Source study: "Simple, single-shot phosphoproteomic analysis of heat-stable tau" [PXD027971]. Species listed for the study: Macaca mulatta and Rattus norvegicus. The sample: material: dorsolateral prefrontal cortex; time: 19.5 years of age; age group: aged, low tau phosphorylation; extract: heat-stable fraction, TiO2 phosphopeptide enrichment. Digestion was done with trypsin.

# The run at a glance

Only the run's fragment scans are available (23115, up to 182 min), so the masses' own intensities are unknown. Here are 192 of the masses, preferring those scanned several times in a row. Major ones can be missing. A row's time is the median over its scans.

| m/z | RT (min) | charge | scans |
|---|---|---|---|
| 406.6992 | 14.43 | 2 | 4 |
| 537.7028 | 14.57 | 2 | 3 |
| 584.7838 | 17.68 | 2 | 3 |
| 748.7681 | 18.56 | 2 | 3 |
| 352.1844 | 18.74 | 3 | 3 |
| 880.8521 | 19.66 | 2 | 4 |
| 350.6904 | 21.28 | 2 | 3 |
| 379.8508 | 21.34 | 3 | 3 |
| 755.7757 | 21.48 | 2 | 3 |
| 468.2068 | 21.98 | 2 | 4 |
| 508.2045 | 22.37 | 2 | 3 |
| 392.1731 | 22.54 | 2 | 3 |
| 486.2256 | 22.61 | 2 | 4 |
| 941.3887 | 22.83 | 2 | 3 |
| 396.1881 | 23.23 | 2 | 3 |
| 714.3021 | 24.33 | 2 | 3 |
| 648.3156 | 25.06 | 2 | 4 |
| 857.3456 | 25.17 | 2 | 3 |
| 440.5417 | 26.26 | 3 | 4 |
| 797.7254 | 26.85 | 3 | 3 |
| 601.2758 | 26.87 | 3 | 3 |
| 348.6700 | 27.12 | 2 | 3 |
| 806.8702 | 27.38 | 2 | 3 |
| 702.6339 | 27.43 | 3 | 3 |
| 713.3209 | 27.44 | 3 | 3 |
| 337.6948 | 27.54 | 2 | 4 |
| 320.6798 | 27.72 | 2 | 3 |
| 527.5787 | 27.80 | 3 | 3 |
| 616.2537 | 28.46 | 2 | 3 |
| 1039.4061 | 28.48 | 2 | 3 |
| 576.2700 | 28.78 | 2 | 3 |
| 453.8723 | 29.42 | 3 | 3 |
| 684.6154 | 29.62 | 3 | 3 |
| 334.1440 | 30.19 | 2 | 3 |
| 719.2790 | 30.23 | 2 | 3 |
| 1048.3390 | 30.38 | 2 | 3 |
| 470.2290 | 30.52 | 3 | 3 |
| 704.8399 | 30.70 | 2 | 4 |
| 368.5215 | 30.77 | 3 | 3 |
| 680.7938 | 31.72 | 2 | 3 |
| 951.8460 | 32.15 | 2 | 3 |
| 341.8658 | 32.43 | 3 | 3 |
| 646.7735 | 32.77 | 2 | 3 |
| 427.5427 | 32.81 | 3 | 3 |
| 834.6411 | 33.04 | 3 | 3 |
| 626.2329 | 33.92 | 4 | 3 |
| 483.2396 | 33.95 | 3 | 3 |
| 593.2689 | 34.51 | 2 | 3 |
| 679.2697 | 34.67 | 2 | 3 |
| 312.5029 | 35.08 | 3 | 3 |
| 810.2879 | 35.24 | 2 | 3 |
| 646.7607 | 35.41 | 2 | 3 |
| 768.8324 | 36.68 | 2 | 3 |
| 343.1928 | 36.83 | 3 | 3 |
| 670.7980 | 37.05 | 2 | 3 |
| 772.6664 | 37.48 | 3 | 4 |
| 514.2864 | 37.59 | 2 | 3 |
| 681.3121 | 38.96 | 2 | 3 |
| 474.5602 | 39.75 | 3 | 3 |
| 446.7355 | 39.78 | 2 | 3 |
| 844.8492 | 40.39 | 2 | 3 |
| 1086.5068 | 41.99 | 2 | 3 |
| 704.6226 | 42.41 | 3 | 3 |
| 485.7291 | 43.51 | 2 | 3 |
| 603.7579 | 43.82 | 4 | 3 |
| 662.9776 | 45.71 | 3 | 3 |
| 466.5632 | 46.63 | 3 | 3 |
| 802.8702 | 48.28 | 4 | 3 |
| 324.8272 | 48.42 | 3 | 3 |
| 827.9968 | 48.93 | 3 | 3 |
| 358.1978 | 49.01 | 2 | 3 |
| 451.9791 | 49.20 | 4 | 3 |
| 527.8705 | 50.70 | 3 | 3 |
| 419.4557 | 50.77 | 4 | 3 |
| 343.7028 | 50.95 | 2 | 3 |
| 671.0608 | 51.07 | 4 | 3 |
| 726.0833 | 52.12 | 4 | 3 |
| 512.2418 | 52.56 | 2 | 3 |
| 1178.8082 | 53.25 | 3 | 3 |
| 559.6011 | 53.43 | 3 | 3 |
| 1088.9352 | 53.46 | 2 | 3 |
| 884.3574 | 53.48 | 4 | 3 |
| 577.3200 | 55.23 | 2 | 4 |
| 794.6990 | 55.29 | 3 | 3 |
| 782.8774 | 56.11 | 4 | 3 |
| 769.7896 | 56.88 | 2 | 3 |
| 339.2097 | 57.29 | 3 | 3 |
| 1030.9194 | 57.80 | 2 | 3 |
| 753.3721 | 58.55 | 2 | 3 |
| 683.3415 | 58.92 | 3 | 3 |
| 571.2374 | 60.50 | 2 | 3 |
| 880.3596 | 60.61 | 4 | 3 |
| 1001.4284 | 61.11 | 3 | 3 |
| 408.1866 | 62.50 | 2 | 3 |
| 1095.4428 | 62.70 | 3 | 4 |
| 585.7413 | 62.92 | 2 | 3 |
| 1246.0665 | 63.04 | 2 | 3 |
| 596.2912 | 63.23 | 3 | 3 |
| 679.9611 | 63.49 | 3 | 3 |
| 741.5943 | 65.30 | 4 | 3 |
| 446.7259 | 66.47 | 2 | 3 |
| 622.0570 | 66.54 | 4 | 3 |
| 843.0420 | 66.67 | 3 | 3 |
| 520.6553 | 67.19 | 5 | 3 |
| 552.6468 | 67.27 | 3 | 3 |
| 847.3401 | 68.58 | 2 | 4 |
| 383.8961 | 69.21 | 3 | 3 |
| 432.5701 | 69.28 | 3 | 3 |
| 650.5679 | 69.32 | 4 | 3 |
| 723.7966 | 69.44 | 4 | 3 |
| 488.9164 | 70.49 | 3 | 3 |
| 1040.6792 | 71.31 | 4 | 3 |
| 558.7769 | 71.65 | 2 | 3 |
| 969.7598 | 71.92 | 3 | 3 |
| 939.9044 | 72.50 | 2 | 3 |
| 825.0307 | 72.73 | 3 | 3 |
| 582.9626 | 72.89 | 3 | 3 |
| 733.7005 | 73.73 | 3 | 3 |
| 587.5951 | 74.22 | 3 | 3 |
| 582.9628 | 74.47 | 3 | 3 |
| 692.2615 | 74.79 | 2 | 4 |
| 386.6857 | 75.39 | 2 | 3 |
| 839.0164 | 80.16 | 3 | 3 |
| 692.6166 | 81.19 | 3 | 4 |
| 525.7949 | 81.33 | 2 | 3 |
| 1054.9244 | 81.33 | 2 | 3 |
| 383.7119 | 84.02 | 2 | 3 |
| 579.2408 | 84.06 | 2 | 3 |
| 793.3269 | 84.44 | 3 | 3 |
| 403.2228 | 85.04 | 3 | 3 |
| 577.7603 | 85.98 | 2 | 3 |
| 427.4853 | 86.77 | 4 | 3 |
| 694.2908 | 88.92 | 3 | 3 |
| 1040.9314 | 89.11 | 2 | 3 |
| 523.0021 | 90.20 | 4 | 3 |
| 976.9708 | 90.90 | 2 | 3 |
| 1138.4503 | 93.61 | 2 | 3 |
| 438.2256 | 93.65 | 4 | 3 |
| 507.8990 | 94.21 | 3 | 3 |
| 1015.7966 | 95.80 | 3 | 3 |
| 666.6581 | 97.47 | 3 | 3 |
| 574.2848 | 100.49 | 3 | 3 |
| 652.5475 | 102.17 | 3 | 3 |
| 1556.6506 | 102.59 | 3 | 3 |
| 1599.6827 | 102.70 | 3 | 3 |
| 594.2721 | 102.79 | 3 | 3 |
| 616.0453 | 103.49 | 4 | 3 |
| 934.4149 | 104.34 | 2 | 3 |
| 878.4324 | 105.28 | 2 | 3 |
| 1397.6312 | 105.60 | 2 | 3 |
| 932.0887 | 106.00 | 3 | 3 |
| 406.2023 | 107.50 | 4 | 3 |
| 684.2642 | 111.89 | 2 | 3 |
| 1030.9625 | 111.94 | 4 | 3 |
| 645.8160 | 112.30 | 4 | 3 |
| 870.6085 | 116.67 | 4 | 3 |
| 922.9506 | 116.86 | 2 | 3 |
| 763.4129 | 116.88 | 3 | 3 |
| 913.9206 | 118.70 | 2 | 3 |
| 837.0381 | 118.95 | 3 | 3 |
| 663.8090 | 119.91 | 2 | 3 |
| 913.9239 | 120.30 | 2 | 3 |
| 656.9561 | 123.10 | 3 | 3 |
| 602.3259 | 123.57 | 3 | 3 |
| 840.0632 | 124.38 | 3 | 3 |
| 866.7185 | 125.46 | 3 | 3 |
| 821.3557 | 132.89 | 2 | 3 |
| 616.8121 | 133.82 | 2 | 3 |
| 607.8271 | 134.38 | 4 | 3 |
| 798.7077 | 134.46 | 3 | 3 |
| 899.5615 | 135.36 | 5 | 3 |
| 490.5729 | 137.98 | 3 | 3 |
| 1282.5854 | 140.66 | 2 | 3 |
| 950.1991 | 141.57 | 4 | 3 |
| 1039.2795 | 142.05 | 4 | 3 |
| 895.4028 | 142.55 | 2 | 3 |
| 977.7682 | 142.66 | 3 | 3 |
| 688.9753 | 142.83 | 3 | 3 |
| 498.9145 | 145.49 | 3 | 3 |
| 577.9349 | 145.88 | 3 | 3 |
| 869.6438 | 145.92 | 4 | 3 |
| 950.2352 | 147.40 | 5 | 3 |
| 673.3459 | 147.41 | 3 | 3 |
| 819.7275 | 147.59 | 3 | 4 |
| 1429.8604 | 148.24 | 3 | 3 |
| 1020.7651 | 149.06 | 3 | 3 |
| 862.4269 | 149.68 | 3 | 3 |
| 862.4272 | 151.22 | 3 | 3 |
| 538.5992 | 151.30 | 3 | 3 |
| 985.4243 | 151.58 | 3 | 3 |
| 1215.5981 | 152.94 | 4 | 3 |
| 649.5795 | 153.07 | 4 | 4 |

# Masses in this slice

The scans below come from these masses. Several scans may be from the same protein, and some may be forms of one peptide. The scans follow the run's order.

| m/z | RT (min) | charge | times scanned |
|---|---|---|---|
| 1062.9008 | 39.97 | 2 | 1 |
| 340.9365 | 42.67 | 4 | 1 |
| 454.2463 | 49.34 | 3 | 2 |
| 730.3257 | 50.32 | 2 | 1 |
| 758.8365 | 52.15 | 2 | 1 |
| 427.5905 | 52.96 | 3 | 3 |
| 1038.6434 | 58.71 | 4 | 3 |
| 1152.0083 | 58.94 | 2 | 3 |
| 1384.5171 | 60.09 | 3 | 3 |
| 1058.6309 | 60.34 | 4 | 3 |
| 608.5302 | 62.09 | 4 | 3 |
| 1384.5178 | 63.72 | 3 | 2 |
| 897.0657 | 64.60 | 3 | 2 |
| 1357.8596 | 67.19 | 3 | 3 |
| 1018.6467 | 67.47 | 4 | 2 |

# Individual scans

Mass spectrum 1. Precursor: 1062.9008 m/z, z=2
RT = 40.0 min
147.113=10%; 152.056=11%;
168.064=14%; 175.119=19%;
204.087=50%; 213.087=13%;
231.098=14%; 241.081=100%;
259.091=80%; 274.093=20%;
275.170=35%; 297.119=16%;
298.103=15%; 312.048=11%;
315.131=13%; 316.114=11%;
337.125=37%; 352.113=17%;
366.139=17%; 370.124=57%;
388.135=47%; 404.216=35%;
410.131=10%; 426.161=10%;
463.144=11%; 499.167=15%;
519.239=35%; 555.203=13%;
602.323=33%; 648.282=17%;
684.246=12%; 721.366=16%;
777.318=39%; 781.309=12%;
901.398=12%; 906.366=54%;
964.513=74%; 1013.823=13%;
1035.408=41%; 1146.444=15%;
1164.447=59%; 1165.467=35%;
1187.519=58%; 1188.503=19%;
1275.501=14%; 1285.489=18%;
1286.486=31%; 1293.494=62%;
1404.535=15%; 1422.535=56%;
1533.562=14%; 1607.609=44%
Call: EEEEGQEEEEEEEDEGAK via the M+1 peak
Conf.: 99%
Marked peaks: 147.113: y_1, 275.170: y_3, 404.216: y_4, 519.239: y_5, 648.282: y_6, 777.318: y_7, 906.366: y_8, 1035.408: y_9, 1164.447: y_10, 1293.494: y_11, 1422.535: y_12, 1607.609: y_14, 259.091: b_2, 388.135: b_3, 1146.444: y_10-H2O, 1404.535: y_12-H2O, 1533.562: y_13-NH3, 241.081: b_2-H2O, 370.124: b_3-H2O, 499.167: b_4-H2O, 684.246: b_6-H2O, 231.098: a_2, 297.119: EGQ-H2O internal, 298.103: EEG-H2O internal, 315.131: EGQ internal, 316.114: EEG internal

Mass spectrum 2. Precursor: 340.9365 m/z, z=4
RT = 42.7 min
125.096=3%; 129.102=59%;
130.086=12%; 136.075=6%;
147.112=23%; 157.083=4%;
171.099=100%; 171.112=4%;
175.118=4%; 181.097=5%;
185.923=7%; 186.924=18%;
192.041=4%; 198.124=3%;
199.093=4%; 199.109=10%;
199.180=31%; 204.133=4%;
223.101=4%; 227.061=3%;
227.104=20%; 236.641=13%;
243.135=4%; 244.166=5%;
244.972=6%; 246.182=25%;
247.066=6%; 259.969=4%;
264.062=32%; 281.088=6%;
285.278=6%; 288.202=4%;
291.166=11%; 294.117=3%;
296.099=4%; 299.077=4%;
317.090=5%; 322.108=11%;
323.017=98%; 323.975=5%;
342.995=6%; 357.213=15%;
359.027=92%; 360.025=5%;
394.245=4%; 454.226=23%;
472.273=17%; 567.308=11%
Call: KS(+79.97)PVKPTAPEVK
Conf.: 85%
Marked peaks: 147.112: y_1, 246.182: y_2, 472.273: y_4, 236.641: y_4++, 296.099: b_2, 129.102: y_1-H2O, 130.086: y_1-NH3, 357.213: y_3-H2O, 198.124: b_2-H3PO4, 394.245: b_4-H3PO4

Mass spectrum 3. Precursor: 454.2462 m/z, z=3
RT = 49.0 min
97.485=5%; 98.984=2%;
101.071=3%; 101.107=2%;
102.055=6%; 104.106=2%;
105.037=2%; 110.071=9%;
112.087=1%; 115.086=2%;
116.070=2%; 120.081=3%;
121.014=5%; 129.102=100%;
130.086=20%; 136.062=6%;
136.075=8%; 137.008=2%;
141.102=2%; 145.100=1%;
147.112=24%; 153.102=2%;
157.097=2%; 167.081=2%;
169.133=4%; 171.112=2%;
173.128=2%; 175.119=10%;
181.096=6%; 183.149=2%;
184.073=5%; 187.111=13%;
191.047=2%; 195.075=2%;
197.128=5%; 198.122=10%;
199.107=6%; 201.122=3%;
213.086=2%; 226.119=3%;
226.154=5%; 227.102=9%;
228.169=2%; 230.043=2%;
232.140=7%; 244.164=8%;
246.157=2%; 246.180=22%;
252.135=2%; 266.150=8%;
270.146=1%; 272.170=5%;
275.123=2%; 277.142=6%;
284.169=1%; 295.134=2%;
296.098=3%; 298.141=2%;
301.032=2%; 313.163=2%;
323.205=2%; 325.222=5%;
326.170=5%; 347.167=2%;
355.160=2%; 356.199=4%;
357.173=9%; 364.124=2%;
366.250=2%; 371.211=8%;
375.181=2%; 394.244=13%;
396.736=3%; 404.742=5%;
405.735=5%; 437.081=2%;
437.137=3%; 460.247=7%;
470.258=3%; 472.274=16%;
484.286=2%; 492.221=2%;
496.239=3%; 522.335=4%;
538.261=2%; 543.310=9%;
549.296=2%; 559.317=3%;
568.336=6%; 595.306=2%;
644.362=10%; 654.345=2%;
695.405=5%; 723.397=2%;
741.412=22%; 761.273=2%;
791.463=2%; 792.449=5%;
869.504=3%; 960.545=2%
The same neutral mass as scan 2, in a different charge state, but 6 min later. Recurring here: scan 2's b_2, y_1, y_2 and y_4.
Call: KS(+79.97)PVKPTAPEVK
Conf.: 99%
Marked peaks: 147.112: y_1, 246.180: y_2, 472.274: y_4, 543.310: y_5, 644.362: y_6, 741.412: y_7, 371.211: y_7++, 869.504: y_8, 296.098: b_2, 492.221: b_4, 129.102: y_1-H2O, 130.086: y_1-NH3, 228.169: y_2-H2O, 723.397: y_7-H2O, 198.122: b_2-H3PO4, 394.244: b_4-H3PO4, 522.335: b_5-H3PO4, 101.107: a_1, 252.135: PTA-H2O internal, 270.146: PTA internal, 298.141: APE internal, 325.222: PVK internal, 326.170: PEV internal, 364.124: S(+79.97)PV internal, 496.239: PTAPE internal, 595.306: PTAPEV internal, 102.055: imm E

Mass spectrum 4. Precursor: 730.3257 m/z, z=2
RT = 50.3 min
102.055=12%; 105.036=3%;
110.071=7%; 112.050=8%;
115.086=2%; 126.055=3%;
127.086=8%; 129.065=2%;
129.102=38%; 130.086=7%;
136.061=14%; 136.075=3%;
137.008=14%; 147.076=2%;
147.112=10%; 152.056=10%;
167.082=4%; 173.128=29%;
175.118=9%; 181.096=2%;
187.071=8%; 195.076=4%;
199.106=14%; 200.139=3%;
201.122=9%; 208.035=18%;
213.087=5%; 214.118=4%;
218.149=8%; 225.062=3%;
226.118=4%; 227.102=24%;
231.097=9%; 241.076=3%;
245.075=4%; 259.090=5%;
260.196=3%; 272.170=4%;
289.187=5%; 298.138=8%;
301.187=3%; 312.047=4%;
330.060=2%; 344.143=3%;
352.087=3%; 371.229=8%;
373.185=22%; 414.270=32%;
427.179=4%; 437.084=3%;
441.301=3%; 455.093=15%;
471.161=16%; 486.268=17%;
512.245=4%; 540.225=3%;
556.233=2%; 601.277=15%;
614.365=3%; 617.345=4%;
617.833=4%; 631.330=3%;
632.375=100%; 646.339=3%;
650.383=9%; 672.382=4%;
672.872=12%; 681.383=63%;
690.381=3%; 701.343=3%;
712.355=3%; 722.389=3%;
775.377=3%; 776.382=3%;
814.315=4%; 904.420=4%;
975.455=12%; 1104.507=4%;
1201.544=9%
Call: EEPEAEEEEVAAK
Conf.: 99%
Marked peaks: 147.112: y_1, 218.149: y_2, 289.187: y_3, 646.339: y_6, 775.377: y_7, 904.420: y_8, 975.455: y_9, 1104.507: y_10, 1201.544: y_11, 601.277: y_11++, 259.090: b_2, 556.233: b_5, 814.315: b_7, 129.102: y_1-H2O, 130.086: y_1-NH3, 200.139: y_2-H2O, 201.122: y_2-NH3, 371.229: y_4-NH3, 102.055: a_1, 231.097: a_2, 776.382: y_7 M+1

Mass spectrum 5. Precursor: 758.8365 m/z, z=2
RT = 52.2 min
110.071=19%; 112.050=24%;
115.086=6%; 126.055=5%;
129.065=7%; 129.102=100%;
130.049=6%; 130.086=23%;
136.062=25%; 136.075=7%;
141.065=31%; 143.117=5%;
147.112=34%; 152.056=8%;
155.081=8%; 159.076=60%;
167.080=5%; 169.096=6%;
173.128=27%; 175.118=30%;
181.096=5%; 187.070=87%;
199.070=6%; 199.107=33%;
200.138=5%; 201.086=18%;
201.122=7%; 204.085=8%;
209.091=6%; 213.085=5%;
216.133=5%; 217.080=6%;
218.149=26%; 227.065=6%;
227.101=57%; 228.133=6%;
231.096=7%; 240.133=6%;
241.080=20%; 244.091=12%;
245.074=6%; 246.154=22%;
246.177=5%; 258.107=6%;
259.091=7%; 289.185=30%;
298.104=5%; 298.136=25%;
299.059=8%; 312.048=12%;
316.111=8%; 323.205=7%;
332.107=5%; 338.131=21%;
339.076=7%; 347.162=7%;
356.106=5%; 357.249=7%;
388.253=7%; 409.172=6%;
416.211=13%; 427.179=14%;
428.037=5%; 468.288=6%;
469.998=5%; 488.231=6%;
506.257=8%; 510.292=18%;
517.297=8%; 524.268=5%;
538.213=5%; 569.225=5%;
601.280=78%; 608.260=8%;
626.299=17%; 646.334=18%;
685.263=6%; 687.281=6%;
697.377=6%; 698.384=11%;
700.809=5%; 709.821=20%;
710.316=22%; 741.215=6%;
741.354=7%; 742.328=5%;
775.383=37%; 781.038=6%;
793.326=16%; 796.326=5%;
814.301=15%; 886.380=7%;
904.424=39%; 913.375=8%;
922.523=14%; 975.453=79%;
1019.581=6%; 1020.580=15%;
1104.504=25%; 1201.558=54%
Against scan 4, this peptide measures about 57.02 Da heavier. Shared peaks include scan 4's y_3, y_6, y_7, y_8, y_9, y_10, y_11 and y_11++. Moved by the same mass: scan 4's b_2 to 316.111 (b_3 here).
Call: GEEPEAEEEEVAAK
Conf.: 99%
Marked peaks: 147.112: y_1, 218.149: y_2, 289.185: y_3, 388.253: y_4, 517.297: y_5, 646.334: y_6, 775.383: y_7, 904.424: y_8, 975.453: y_9, 488.231: y_9++, 1104.504: y_10, 1201.558: y_11, 601.280: y_11++, 187.070: b_2, 316.111: b_3, 129.102: y_1-H2O, 130.086: y_1-NH3, 200.138: y_2-H2O, 201.122: y_2-NH3, 298.104: b_3-H2O, 159.076: a_2, 298.136: PEA internal, 427.179: EPEA internal, 685.263: PEAEEE internal

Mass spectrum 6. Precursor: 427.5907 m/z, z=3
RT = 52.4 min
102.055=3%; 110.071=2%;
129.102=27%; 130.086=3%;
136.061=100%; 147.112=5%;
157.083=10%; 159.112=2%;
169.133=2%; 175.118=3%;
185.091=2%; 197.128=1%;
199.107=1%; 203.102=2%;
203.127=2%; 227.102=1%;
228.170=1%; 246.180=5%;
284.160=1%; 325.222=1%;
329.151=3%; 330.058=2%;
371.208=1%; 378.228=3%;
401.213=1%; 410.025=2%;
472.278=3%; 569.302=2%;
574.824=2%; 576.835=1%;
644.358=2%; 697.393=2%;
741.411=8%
Compared with scan 3, the neutral mass is about 79.97 Da lighter. Shared peaks include that scan's y_1, y_2, y_4, y_6, y_7 and y_7++.
Call: KSPVKPTAPEVK
Conf.: 90%
Marked peaks: 147.112: y_1, 246.180: y_2, 472.278: y_4, 644.358: y_6, 741.411: y_7, 371.208: y_7++, 576.835: y_11++, 129.102: y_1-H2O, 130.086: y_1-NH3, 228.170: y_2-H2O, 199.107: b_2-NH3, 102.055: imm E

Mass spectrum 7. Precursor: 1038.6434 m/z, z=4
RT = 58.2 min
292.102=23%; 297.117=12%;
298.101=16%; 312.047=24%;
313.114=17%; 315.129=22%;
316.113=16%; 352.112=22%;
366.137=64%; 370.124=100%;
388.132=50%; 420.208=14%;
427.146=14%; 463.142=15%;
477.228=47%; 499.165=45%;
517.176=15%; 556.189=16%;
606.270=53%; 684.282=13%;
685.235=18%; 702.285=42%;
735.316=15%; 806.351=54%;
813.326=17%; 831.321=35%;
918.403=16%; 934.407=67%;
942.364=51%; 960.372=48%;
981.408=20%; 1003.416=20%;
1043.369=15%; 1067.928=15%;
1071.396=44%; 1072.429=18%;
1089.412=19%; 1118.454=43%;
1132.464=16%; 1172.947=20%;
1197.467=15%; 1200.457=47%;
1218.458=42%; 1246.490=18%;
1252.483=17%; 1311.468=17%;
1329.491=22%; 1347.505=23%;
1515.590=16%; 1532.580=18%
Call: EEEEGEKEEEEGQEEEEEEEDEGAKS(+79.97)DQAEEGGSEK
Conf.: 99%
Marked peaks: 420.208: y_4, 477.228: y_5, 606.270: y_6, 735.316: y_7, 806.351: y_8, 934.407: y_9, 388.132: b_3, 517.176: b_4, 831.321: b_7, 960.372: b_8, 1089.412: b_9, 1218.458: b_10, 1347.505: b_11, 1532.580: b_13, 1118.454: y_11-H3PO4, 1003.416: y_19-H3PO4++, 1067.928: y_20-H3PO4++, 370.124: b_3-H2O, 499.165: b_4-H2O, 556.189: b_5-H2O, 685.235: b_6-H2O, 813.326: b_7-H2O, 942.364: b_8-H2O, 1071.396: b_9-H2O, 1200.457: b_10-H2O, 1329.491: b_11-H2O, 297.117: EGQ-H2O internal, 298.101: EEG-H2O internal, 315.129: EGQ internal, 316.113: EEG internal

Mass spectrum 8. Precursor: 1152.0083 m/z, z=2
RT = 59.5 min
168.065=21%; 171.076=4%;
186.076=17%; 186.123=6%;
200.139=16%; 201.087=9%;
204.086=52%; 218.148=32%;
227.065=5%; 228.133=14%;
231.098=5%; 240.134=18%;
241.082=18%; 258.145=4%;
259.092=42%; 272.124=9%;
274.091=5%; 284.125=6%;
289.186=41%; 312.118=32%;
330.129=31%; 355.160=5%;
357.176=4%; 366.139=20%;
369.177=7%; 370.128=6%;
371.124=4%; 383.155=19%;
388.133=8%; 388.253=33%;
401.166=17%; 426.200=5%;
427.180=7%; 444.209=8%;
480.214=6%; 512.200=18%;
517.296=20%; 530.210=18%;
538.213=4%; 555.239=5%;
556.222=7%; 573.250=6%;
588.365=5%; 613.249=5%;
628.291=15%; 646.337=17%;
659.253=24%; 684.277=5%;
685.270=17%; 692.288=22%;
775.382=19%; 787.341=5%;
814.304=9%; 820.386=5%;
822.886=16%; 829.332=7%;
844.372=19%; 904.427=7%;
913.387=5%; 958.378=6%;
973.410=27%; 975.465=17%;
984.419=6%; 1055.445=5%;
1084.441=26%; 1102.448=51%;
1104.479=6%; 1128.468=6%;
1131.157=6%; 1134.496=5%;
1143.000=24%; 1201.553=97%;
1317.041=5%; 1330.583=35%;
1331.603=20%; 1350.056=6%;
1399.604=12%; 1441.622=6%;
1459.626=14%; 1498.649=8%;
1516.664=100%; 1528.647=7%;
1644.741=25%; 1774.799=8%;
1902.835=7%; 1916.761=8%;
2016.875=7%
Relative to scan 5, the neutral mass is about 786.34 Da heavier. Recurring here: that scan's y_3, y_4, y_5, y_6, y_7, y_8, y_9 and y_11. Shifted by that mass: that scan's b_2 to 973.410 (b_9 here), b_3 to 1102.448 (b_10 here).
Call: EEAAEEKGEEPEAEEEEVAAK
Conf.: 99%
Marked peaks: 218.148: y_2, 289.186: y_3, 388.253: y_4, 517.296: y_5, 646.337: y_6, 775.382: y_7, 904.427: y_8, 975.465: y_9, 1201.553: y_11, 1330.583: y_12, 1459.626: y_13, 1516.664: y_14, 1644.741: y_15, 822.886: y_15++, 1902.835: y_17, 259.092: b_2, 330.129: b_3, 401.166: b_4, 530.210: b_5, 659.253: b_6, 787.341: b_7, 844.372: b_8, 973.410: b_9, 1102.448: b_10, 1399.604: b_13, 1528.647: b_14, 829.332: b_15++, 958.378: b_17++, 200.139: y_2-H2O, 1441.622: y_13-H2O, 1498.649: y_14-H2O, 241.082: b_2-H2O, 312.118: b_3-H2O, 383.155: b_4-H2O, 512.200: b_5-H2O, 1084.441: b_10-H2O, 231.098: a_2, 1143.000: prec-H2O++, 186.123: KG internal, 201.087: EA internal, 240.134: EK-H2O internal, 258.145: EK internal, 272.124: EAA internal, 388.133: EEE internal, 427.180: EPEA internal, 444.209: EEKG internal, 556.222: PEAEE internal, 685.270: PEAEEE internal

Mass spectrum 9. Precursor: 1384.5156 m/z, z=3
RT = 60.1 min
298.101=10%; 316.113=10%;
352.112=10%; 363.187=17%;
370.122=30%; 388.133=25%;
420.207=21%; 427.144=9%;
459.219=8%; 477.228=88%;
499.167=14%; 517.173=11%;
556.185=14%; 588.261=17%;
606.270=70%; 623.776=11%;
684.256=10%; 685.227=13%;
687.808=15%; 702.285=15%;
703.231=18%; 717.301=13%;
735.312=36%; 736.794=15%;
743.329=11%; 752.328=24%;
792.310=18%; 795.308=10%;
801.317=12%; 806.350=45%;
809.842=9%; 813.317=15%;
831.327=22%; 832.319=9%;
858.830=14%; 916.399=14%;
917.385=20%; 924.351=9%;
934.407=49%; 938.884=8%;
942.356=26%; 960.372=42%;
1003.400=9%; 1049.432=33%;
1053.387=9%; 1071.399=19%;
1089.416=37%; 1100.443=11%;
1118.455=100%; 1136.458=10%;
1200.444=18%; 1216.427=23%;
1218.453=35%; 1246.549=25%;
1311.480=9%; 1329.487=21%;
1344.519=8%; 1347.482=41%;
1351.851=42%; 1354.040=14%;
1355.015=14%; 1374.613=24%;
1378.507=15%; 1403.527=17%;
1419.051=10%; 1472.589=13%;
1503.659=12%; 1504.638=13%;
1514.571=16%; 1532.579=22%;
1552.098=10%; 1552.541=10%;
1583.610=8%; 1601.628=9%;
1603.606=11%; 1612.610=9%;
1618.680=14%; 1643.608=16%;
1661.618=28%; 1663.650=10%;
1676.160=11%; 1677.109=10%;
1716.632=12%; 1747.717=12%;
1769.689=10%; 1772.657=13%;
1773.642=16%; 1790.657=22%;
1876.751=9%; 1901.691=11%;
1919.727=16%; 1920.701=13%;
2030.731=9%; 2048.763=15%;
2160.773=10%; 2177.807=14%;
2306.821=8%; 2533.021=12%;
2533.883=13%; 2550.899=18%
Same neutral mass as scan 7, in a different charge state, but 2 min later. Recurring here: scan 7's b_11, b_13, y_4, y_5, y_6, y_7, y_8 and y_9.
Call: EEEEGEKEEEEGQEEEEEEEDEGAKS(+79.97)DQAEEGGSEK
Conf.: 99%
Marked peaks: 363.187: y_3, 420.207: y_4, 477.228: y_5, 606.270: y_6, 735.312: y_7, 806.350: y_8, 934.407: y_9, 1049.432: y_10, 1216.427: y_11, 1344.519: y_12, 1472.589: y_14, 736.794: y_14++, 1601.628: y_15, 801.317: y_15++, 1716.632: y_16, 858.830: y_16++, 388.133: b_3, 517.173: b_4, 703.231: b_6, 831.327: b_7, 960.372: b_8, 1089.416: b_9, 1218.453: b_10, 1347.482: b_11, 1532.579: b_13, 1661.618: b_14, 1790.657: b_15, 1919.727: b_16, 2048.763: b_17, 2177.807: b_18, 2306.821: b_19, 2550.899: b_21, 1773.642: b_30++, 459.219: y_5-H2O, 588.261: y_6-H2O, 717.301: y_7-H2O, 916.399: y_9-H2O, 917.385: y_9-NH3, 1118.455: y_11-H3PO4, 1246.549: y_12-H3PO4, 623.776: y_12-H3PO4++, 1374.613: y_14-H3PO4, 687.808: y_14-H3PO4++, 1503.659: y_15-H3PO4, 1583.610: y_15-H2O, 752.328: y_15-H3PO4++, 792.310: y_15-H2O++, 1618.680: y_16-H3PO4, 809.842: y_16-H3PO4++, 1747.717: y_17-H3PO4, 1876.751: y_18-H3PO4, 938.884: y_18-H3PO4++, 1003.400: y_19-H3PO4++, 1354.040: y_25-H3PO4++, 1676.160: y_30-H3PO4++, 370.122: b_3-H2O, 499.167: b_4-H2O, 556.185: b_5-H2O, 685.227: b_6-H2O, 813.317: b_7-H2O, 942.356: b_8-H2O, 1071.399: b_9-H2O, 1200.444: b_10-H2O, 1329.487: b_11-H2O, 1514.571: b_13-H2O, 1643.608: b_14-H2O, 1772.657: b_15-H2O, 1901.691: b_16-H2O, 2030.731: b_17-H2O, 2160.773: b_18-NH3, 2533.883: b_21-NH3, 1351.851: prec-H3PO4+++, 1378.507: prec-H2O+++, 298.101: EEG-H2O internal, 316.113: EEG internal

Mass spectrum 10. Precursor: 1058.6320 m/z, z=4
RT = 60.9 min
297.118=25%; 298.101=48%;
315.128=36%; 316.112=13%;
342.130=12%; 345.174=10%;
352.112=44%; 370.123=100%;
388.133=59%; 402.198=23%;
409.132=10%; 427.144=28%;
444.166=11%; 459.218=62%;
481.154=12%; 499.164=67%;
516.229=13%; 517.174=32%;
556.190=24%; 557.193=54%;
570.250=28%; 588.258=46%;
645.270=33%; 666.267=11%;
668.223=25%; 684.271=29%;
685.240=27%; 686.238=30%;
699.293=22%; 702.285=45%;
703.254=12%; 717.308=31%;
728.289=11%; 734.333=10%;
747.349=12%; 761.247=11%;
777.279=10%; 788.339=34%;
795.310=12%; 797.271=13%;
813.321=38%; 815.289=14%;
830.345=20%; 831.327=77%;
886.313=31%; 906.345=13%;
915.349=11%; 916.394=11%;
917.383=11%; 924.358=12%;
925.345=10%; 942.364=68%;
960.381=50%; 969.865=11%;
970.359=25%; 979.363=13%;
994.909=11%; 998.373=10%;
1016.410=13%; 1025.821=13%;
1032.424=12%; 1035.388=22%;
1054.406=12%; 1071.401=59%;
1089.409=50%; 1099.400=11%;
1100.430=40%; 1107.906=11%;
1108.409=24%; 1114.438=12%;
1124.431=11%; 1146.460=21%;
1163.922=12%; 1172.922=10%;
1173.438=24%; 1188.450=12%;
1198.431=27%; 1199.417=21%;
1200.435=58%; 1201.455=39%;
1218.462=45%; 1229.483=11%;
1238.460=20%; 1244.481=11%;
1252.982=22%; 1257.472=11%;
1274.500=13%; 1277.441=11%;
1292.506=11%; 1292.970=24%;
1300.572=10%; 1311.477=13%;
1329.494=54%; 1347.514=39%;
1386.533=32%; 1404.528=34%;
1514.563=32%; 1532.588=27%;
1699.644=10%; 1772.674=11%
Compared with scan 7, this peptide measures about 79.95 Da heavier. Recurring here: that scan's b_3, b_4, b_7, b_8, b_9, b_10, b_11 and b_13. Shifted by that mass: scan 7's y_5 to 557.193, y_6 to 686.238, y_7 to 815.289, y_8 to 886.313.
Call: EEEEGEKEEEEGQEEEEEEEDEGAKS(+79.97)DQAEEGGS(+79.97)EK
Conf.: 99%
Marked peaks: 557.193: y_5, 686.238: y_6, 815.289: y_7, 886.313: y_8, 388.133: b_3, 517.174: b_4, 703.254: b_6, 831.327: b_7, 960.381: b_8, 1089.409: b_9, 1218.462: b_10, 1347.514: b_11, 1404.528: b_12, 1532.588: b_13, 979.363: b_25+++, 345.174: y_3-H3PO4, 402.198: y_4-H3PO4, 459.218: y_5-H3PO4, 588.258: y_6-H3PO4, 668.223: y_6-H2O, 717.308: y_7-H3PO4, 797.271: y_7-H2O, 788.339: y_8-H3PO4, 916.394: y_9-H3PO4, 1198.431: y_11-H3PO4, 699.293: y_13-H3PO4++, 1107.906: y_20-H3PO4++, 1277.441: y_22-NH3++, 370.123: b_3-H2O, 499.164: b_4-H2O, 556.190: b_5-H2O, 685.240: b_6-H2O, 813.321: b_7-H2O, 942.364: b_8-H2O, 1071.401: b_9-H2O, 1200.435: b_10-H2O, 1201.455: b_10-NH3, 1329.494: b_11-H2O, 1386.533: b_12-H2O, 1514.563: b_13-H2O, 1772.674: b_15-H2O, 297.118: EGQ-H2O internal, 298.101: EEG-H2O internal, 315.128: EGQ internal, 316.112: EEG internal, 516.229: EKEE internal, 1108.409: y_20-H3PO4++ M+1

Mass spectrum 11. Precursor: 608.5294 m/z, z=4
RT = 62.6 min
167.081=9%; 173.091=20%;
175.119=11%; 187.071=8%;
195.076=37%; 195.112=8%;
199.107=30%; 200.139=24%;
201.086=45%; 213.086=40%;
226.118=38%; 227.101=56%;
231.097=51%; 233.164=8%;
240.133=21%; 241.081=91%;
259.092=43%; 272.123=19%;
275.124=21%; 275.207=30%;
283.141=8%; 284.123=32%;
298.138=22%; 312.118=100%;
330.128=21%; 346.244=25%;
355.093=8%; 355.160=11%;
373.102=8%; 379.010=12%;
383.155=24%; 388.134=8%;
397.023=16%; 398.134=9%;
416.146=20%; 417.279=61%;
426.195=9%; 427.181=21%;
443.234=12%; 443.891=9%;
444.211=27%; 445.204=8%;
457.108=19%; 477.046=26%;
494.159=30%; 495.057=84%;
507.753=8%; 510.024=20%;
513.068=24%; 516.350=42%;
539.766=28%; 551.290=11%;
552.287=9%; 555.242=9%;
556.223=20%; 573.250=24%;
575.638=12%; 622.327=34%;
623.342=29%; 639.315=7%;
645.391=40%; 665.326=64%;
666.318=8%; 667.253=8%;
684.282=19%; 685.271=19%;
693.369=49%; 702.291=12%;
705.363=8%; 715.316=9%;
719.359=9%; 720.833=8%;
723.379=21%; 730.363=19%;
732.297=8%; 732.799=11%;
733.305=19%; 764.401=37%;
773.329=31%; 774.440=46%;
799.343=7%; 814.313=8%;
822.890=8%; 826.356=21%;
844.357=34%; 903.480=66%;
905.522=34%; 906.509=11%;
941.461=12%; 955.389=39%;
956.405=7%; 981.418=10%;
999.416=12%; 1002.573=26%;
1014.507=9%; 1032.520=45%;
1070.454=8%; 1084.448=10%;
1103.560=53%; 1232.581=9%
Compared with scan 8, this peptide measures about 128.09 Da heavier. The peaks in common include that scan's b_2, b_3 and b_8. Shifted by that mass: scan 8's y_2 to 346.244 (y_3 here), y_3 to 417.279 (y_4 here), y_4 to 516.350 (y_5 here), y_5 to 645.391 (y_6 here), y_6 to 774.440 (y_7 here).
Call: EEAAEEKGEEPEAEEEEVAAKK
Conf.: 99%
Marked peaks: 275.207: y_2, 346.244: y_3, 417.279: y_4, 516.350: y_5, 645.391: y_6, 774.440: y_7, 903.480: y_8, 1032.520: y_9, 1103.560: y_10, 552.287: y_10++, 1232.581: y_11, 665.326: y_12++, 443.891: y_12+++, 822.890: y_15++, 259.092: b_2, 330.128: b_3, 844.357: b_8, 443.234: y_8-H2O++, 1014.507: y_9-H2O, 507.753: y_9-H2O++, 720.833: y_13-H2O++, 241.081: b_2-H2O, 312.118: b_3-H2O, 383.155: b_4-H2O, 826.356: b_8-H2O, 955.389: b_9-H2O, 1084.448: b_10-H2O, 999.416: b_18-NH3++, 1070.454: b_20-NH3++, 231.097: a_2, 173.091: EA-CO internal, 187.071: GE internal, 199.107: EP-CO internal, 200.139: AK internal, 201.086: EA internal, 227.101: EP internal, 272.123: EAA internal, 298.138: PEA internal, 388.134: EEE internal, 427.181: EPEA internal, 444.211: EEKG internal, 556.223: PEAEE internal

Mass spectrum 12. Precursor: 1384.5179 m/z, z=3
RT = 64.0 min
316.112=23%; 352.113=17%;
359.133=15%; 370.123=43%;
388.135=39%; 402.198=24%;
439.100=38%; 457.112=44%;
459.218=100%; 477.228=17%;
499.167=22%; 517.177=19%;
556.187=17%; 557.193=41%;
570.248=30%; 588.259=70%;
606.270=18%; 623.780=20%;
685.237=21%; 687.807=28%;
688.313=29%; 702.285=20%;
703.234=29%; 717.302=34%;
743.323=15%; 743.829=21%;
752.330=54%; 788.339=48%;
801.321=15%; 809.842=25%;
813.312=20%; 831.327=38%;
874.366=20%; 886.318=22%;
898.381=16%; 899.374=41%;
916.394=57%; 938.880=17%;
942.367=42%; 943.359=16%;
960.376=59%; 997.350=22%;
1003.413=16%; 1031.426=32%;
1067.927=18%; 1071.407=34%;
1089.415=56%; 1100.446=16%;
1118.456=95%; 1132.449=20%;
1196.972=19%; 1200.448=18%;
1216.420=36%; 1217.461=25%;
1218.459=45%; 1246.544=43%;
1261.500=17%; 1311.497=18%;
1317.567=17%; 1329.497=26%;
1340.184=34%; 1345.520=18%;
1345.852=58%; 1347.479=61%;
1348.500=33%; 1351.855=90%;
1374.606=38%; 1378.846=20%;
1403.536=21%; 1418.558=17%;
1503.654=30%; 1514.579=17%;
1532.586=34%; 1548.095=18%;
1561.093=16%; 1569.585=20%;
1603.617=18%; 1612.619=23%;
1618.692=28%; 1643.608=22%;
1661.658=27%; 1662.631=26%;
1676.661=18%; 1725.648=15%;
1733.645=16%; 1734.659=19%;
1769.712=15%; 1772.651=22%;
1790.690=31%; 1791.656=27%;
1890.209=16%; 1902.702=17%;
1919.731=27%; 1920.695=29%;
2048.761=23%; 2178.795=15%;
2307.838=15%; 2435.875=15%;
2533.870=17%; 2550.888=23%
The same precursor as scan 9, but 4 min later. A modification may sit on another residue here, which would move the fragments between the two sites. The peaks in common include scan 9's b_10, b_13, b_15, b_16, b_17, b_21, y_11 and y_15++.
Call: EEEEGEKEEEEGQEEEEEEEDEGAKSDQAEEGGS(+79.97)EK
Conf.: 99%
Marked peaks: 557.193: y_5, 886.318: y_8, 1216.420: y_11, 801.321: y_15++, 388.135: b_3, 517.177: b_4, 703.234: b_6, 831.327: b_7, 960.376: b_8, 1089.415: b_9, 1218.459: b_10, 1532.586: b_13, 1661.658: b_14, 1790.690: b_15, 1919.731: b_16, 2048.761: b_17, 2435.875: b_20, 2550.888: b_21, 1569.585: b_27++, 1733.645: b_30++, 402.198: y_4-H3PO4, 459.218: y_5-H3PO4, 588.259: y_6-H3PO4, 717.302: y_7-H3PO4, 788.339: y_8-H3PO4, 916.394: y_9-H3PO4, 997.350: y_9-NH3, 1031.426: y_10-H3PO4, 1118.456: y_11-H3PO4, 1246.544: y_12-H3PO4, 623.780: y_12-H3PO4++, 1317.567: y_13-H3PO4, 1374.606: y_14-H3PO4, 687.807: y_14-H3PO4++, 1503.654: y_15-H3PO4, 752.330: y_15-H3PO4++, 1618.692: y_16-H3PO4, 809.842: y_16-H3PO4++, 874.366: y_17-H3PO4++, 938.880: y_18-H3PO4++, 1003.413: y_19-H3PO4++, 1067.927: y_20-H3PO4++, 1132.449: y_21-H3PO4++, 1196.972: y_22-H3PO4++, 1261.500: y_23-H3PO4++, 1418.558: y_26-H3PO4++, 370.123: b_3-H2O, 499.167: b_4-H2O, 556.187: b_5-H2O, 685.237: b_6-H2O, 813.312: b_7-H2O, 942.367: b_8-H2O, 943.359: b_8-NH3, 1071.407: b_9-H2O, 1200.448: b_10-H2O, 1329.497: b_11-H2O, 1514.579: b_13-H2O, 1643.608: b_14-H2O, 1772.651: b_15-H2O, 1902.702: b_16-NH3, 2533.870: b_21-NH3, 1561.093: b_27-NH3++, 1351.855: prec-H3PO4+++, 1378.846: prec-NH3+++, 316.112: EEG internal, 688.313: y_14-H3PO4++ M+1

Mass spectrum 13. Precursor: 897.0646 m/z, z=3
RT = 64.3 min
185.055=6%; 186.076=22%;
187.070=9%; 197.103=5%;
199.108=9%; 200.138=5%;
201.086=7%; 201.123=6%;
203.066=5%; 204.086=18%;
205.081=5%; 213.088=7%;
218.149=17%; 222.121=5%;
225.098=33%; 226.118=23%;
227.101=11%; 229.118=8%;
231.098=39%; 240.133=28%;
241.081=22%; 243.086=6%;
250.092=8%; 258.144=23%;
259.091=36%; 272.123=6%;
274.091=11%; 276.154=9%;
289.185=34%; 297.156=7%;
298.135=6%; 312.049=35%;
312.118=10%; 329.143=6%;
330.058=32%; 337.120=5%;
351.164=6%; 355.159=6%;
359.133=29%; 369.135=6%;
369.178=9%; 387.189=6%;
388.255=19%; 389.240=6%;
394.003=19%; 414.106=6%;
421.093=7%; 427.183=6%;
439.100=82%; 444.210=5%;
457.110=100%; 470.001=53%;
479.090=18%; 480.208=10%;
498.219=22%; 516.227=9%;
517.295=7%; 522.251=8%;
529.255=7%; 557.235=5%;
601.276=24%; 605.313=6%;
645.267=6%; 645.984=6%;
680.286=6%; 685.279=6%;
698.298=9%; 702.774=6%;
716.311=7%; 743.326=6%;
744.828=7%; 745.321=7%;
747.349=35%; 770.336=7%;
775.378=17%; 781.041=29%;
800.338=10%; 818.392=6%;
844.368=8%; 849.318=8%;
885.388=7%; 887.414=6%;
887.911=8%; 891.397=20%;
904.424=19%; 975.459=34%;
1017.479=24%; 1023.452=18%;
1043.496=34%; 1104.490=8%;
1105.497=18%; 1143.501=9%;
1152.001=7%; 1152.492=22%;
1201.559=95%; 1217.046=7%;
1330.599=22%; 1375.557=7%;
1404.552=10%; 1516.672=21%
Against scan 8, the neutral mass is about 386.17 Da heavier. The peaks in common include scan 8's y_4, y_5, y_7, y_8, y_9, y_11, y_12 and y_14. Moved by the same mass: that scan's b_3 to 716.311 (b_6 here).
Call: EEKEEAAEEKGEEPEAEEEEVAAK
Conf.: 99%
Marked peaks: 218.149: y_2, 289.185: y_3, 388.255: y_4, 517.295: y_5, 775.378: y_7, 904.424: y_8, 975.459: y_9, 1104.490: y_10, 1201.559: y_11, 601.276: y_11++, 1330.599: y_12, 1516.672: y_14, 887.414: y_16++, 1152.001: y_21++, 259.091: b_2, 387.189: b_3, 516.227: b_4, 645.267: b_5, 716.311: b_6, 680.286: b_12++, 744.828: b_13++, 200.138: y_2-H2O, 201.123: y_2-NH3, 444.210: y_8-NH3++, 1143.501: y_21-NH3++, 241.081: b_2-H2O, 369.178: b_3-H2O, 498.219: b_4-H2O, 698.298: b_6-H2O, 770.336: b_7-NH3, 231.098: a_2, 891.397: prec-NH3+++, 272.123: EAA internal, 427.183: EPEA internal, 887.911: y_16++ M+1

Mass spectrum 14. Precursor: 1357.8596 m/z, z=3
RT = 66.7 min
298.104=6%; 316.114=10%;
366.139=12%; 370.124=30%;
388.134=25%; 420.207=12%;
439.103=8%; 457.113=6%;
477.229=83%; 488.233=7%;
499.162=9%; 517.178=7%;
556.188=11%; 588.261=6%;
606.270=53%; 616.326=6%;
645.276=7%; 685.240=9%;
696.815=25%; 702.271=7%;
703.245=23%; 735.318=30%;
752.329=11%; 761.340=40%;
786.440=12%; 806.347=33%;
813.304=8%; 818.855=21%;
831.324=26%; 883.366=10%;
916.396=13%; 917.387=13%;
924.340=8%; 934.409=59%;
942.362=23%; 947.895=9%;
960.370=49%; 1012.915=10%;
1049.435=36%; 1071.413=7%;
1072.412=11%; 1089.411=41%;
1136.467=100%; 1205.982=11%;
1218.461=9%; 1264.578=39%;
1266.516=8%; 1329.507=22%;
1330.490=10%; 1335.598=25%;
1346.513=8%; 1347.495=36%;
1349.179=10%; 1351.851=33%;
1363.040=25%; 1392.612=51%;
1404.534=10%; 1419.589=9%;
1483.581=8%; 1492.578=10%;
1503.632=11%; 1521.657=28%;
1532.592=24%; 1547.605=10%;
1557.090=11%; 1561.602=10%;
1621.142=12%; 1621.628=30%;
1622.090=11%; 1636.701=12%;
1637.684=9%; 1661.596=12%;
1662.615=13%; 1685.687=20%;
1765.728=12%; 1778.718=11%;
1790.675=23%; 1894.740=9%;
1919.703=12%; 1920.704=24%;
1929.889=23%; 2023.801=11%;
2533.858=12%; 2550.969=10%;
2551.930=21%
Against scan 9, the neutral mass is about 79.97 Da lighter. The peaks in common include scan 9's b_16, y_4, y_5, y_6, y_7, y_8, y_9 and y_10. Moved by the same mass, divided by the ion's charge: that scan's y_11 to 1136.467, y_12 to 1264.578, y_14 to 1392.612, y_14++ to 696.815, y_15 to 1521.657.
Call: EEEEGEKEEEEGQEEEEEEEDEGAKSDQAEEGGSEK
Conf.: 99%
Marked peaks: 420.207: y_4, 477.229: y_5, 606.270: y_6, 735.318: y_7, 806.347: y_8, 934.409: y_9, 1049.435: y_10, 1136.467: y_11, 1264.578: y_12, 1335.598: y_13, 1392.612: y_14, 696.815: y_14++, 1521.657: y_15, 761.340: y_15++, 1636.701: y_16, 818.855: y_16++, 1765.728: y_17, 883.366: y_17++, 947.895: y_18++, 2023.801: y_19, 1205.982: y_22++, 1363.040: y_25++, 1621.142: y_29++, 388.134: b_3, 517.178: b_4, 703.245: b_6, 831.324: b_7, 960.370: b_8, 1089.411: b_9, 1218.461: b_10, 1347.495: b_11, 1404.534: b_12, 1532.592: b_13, 1790.675: b_15, 1919.703: b_16, 588.261: y_6-H2O, 916.396: y_9-H2O, 917.387: y_9-NH3, 1503.632: y_15-H2O, 752.329: y_15-H2O++, 1483.581: y_27-NH3++, 1547.605: y_28-H2O++, 370.124: b_3-H2O, 499.162: b_4-H2O, 556.188: b_5-H2O, 685.240: b_6-H2O, 942.362: b_8-H2O, 1071.413: b_9-H2O, 1072.412: b_9-NH3, 1329.507: b_11-H2O, 1330.490: b_11-NH3, 2533.858: b_21-NH3, 1351.851: prec-H2O+++, 298.104: EEG-H2O internal, 316.114: EEG internal, 1920.704: b_16 M+1

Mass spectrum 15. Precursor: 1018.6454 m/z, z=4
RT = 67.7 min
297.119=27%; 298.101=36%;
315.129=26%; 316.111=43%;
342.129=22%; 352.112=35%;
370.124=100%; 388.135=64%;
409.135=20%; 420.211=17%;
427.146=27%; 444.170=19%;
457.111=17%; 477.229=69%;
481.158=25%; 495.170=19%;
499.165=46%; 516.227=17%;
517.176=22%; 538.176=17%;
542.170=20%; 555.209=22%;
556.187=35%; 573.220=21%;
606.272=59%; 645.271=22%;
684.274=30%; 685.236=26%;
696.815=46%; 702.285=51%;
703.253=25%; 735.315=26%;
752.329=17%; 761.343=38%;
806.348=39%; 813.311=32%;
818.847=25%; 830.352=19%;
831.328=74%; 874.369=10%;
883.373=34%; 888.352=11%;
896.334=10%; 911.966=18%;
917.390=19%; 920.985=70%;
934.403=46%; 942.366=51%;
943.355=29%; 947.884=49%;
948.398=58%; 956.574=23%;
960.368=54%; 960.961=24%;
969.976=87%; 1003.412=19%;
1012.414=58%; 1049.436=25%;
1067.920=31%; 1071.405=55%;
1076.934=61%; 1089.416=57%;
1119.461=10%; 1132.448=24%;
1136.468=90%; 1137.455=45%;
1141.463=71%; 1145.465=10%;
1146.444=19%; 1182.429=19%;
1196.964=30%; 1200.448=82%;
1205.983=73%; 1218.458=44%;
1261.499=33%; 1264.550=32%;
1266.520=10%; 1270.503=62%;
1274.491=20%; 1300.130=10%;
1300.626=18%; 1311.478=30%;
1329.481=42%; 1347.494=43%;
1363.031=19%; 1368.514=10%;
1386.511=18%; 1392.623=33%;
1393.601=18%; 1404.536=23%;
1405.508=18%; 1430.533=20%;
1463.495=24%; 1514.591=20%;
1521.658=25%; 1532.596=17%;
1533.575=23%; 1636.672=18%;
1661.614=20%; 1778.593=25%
Same neutral mass as scan 14, at another charge. The peaks in common include that scan's y_15, y_15++, y_16, y_16++, y_17++, y_18++, y_22++ and y_25++.
Call: EEEEGEKEEEEGQEEEEEEEDEGAKSDQAEEGGSEK
Conf.: 99%
Marked peaks: 420.211: y_4, 477.229: y_5, 606.272: y_6, 735.315: y_7, 806.348: y_8, 934.403: y_9, 1049.436: y_10, 1136.468: y_11, 1264.550: y_12, 1392.623: y_14, 696.815: y_14++, 1521.658: y_15, 761.343: y_15++, 1636.672: y_16, 818.847: y_16++, 883.373: y_17++, 947.884: y_18++, 1012.414: y_19++, 1076.934: y_20++, 1141.463: y_21++, 1205.983: y_22++, 1270.503: y_23++, 1363.031: y_25++, 388.135: b_3, 517.176: b_4, 703.253: b_6, 831.328: b_7, 960.368: b_8, 1089.416: b_9, 1218.458: b_10, 1347.494: b_11, 1404.536: b_12, 1532.596: b_13, 1661.614: b_14, 917.390: y_9-NH3, 516.227: y_10-H2O++, 1119.461: y_11-NH3, 752.329: y_15-H2O++, 874.369: y_17-H2O++, 1003.412: y_19-H2O++, 1067.920: y_20-H2O++, 1132.448: y_21-H2O++, 1196.964: y_22-H2O++, 1261.499: y_23-H2O++, 370.124: b_3-H2O, 499.165: b_4-H2O, 556.187: b_5-H2O, 685.236: b_6-H2O, 813.311: b_7-H2O, 942.366: b_8-H2O, 943.355: b_8-NH3, 1071.405: b_9-H2O, 1200.448: b_10-H2O, 1329.481: b_11-H2O, 1386.511: b_12-H2O, 1514.591: b_13-H2O, 297.119: EGQ-H2O internal, 298.101: EEG-H2O internal, 315.129: EGQ internal, 316.111: EEG internal, 444.170: EEGQ internal

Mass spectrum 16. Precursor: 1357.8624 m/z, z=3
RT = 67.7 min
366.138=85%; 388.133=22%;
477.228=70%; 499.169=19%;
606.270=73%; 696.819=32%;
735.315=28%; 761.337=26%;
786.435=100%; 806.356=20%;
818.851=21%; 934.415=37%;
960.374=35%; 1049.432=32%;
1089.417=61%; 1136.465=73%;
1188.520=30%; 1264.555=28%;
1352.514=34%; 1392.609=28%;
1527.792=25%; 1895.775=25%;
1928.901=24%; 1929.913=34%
Same precursor as scan 14. Shared peaks include that scan's y_9, y_10, y_11, y_12, y_14, y_14++, y_15++ and y_16++.
Call: EEEEGEKEEEEGQEEEEEEEDEGAKSDQAEEGGSEK
Conf.: 90%
Marked peaks: 477.228: y_5, 606.270: y_6, 735.315: y_7, 806.356: y_8, 934.415: y_9, 1049.432: y_10, 1136.465: y_11, 1264.555: y_12, 1392.609: y_14, 696.819: y_14++, 761.337: y_15++, 818.851: y_16++, 388.133: b_3, 960.374: b_8, 1089.417: b_9, 499.169: b_4-H2O

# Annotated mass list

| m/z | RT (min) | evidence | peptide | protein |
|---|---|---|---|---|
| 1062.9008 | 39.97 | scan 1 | EEEEGQEEEEEEEDEGAK via the M+1 peak | NEFM |
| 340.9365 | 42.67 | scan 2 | KS(+79.97)PVKPTAPEVK | NEFM |
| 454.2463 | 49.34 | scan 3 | KS(+79.97)PVKPTAPEVK | NEFM |
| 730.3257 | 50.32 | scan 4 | EEPEAEEEEVAAK | NEFM |
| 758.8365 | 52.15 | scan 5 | GEEPEAEEEEVAAK | NEFM |
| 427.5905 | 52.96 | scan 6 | KSPVKPTAPEVK | NEFM |
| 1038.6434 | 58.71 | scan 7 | EEEEGEKEEEEGQEEEEEEEDEGAKS(+79.97)DQAEEGGSEK | NEFM |
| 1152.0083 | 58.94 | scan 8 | EEAAEEKGEEPEAEEEEVAAK | NEFM |
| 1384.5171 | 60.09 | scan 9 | EEEEGEKEEEEGQEEEEEEEDEGAKS(+79.97)DQAEEGGSEK | NEFM |
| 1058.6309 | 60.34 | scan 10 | EEEEGEKEEEEGQEEEEEEEDEGAKS(+79.97)DQAEEGGS(+79.97)EK | NEFM |
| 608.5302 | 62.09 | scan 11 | EEAAEEKGEEPEAEEEEVAAKK | NEFM |
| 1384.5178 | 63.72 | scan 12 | EEEEGEKEEEEGQEEEEEEEDEGAKSDQAEEGGS(+79.97)EK | NEFM |
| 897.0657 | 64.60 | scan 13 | EEKEEAAEEKGEEPEAEEEEVAAK | NEFM |
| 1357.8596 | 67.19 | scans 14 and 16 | EEEEGEKEEEEGQEEEEEEEDEGAKSDQAEEGGSEK | NEFM |
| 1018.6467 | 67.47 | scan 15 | EEEEGEKEEEEGQEEEEEEEDEGAKSDQAEEGGSEK | NEFM |

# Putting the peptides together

- Scans 1, 2, 3, 4, 5, 6, 7, 8, 9, 10, 11, 12, 13, 14, 15 and 16: 8 peptides of Neurofilament medium polypeptide (NEFM, F6XT64). These scans cover residues 487-558 of its 919 residues.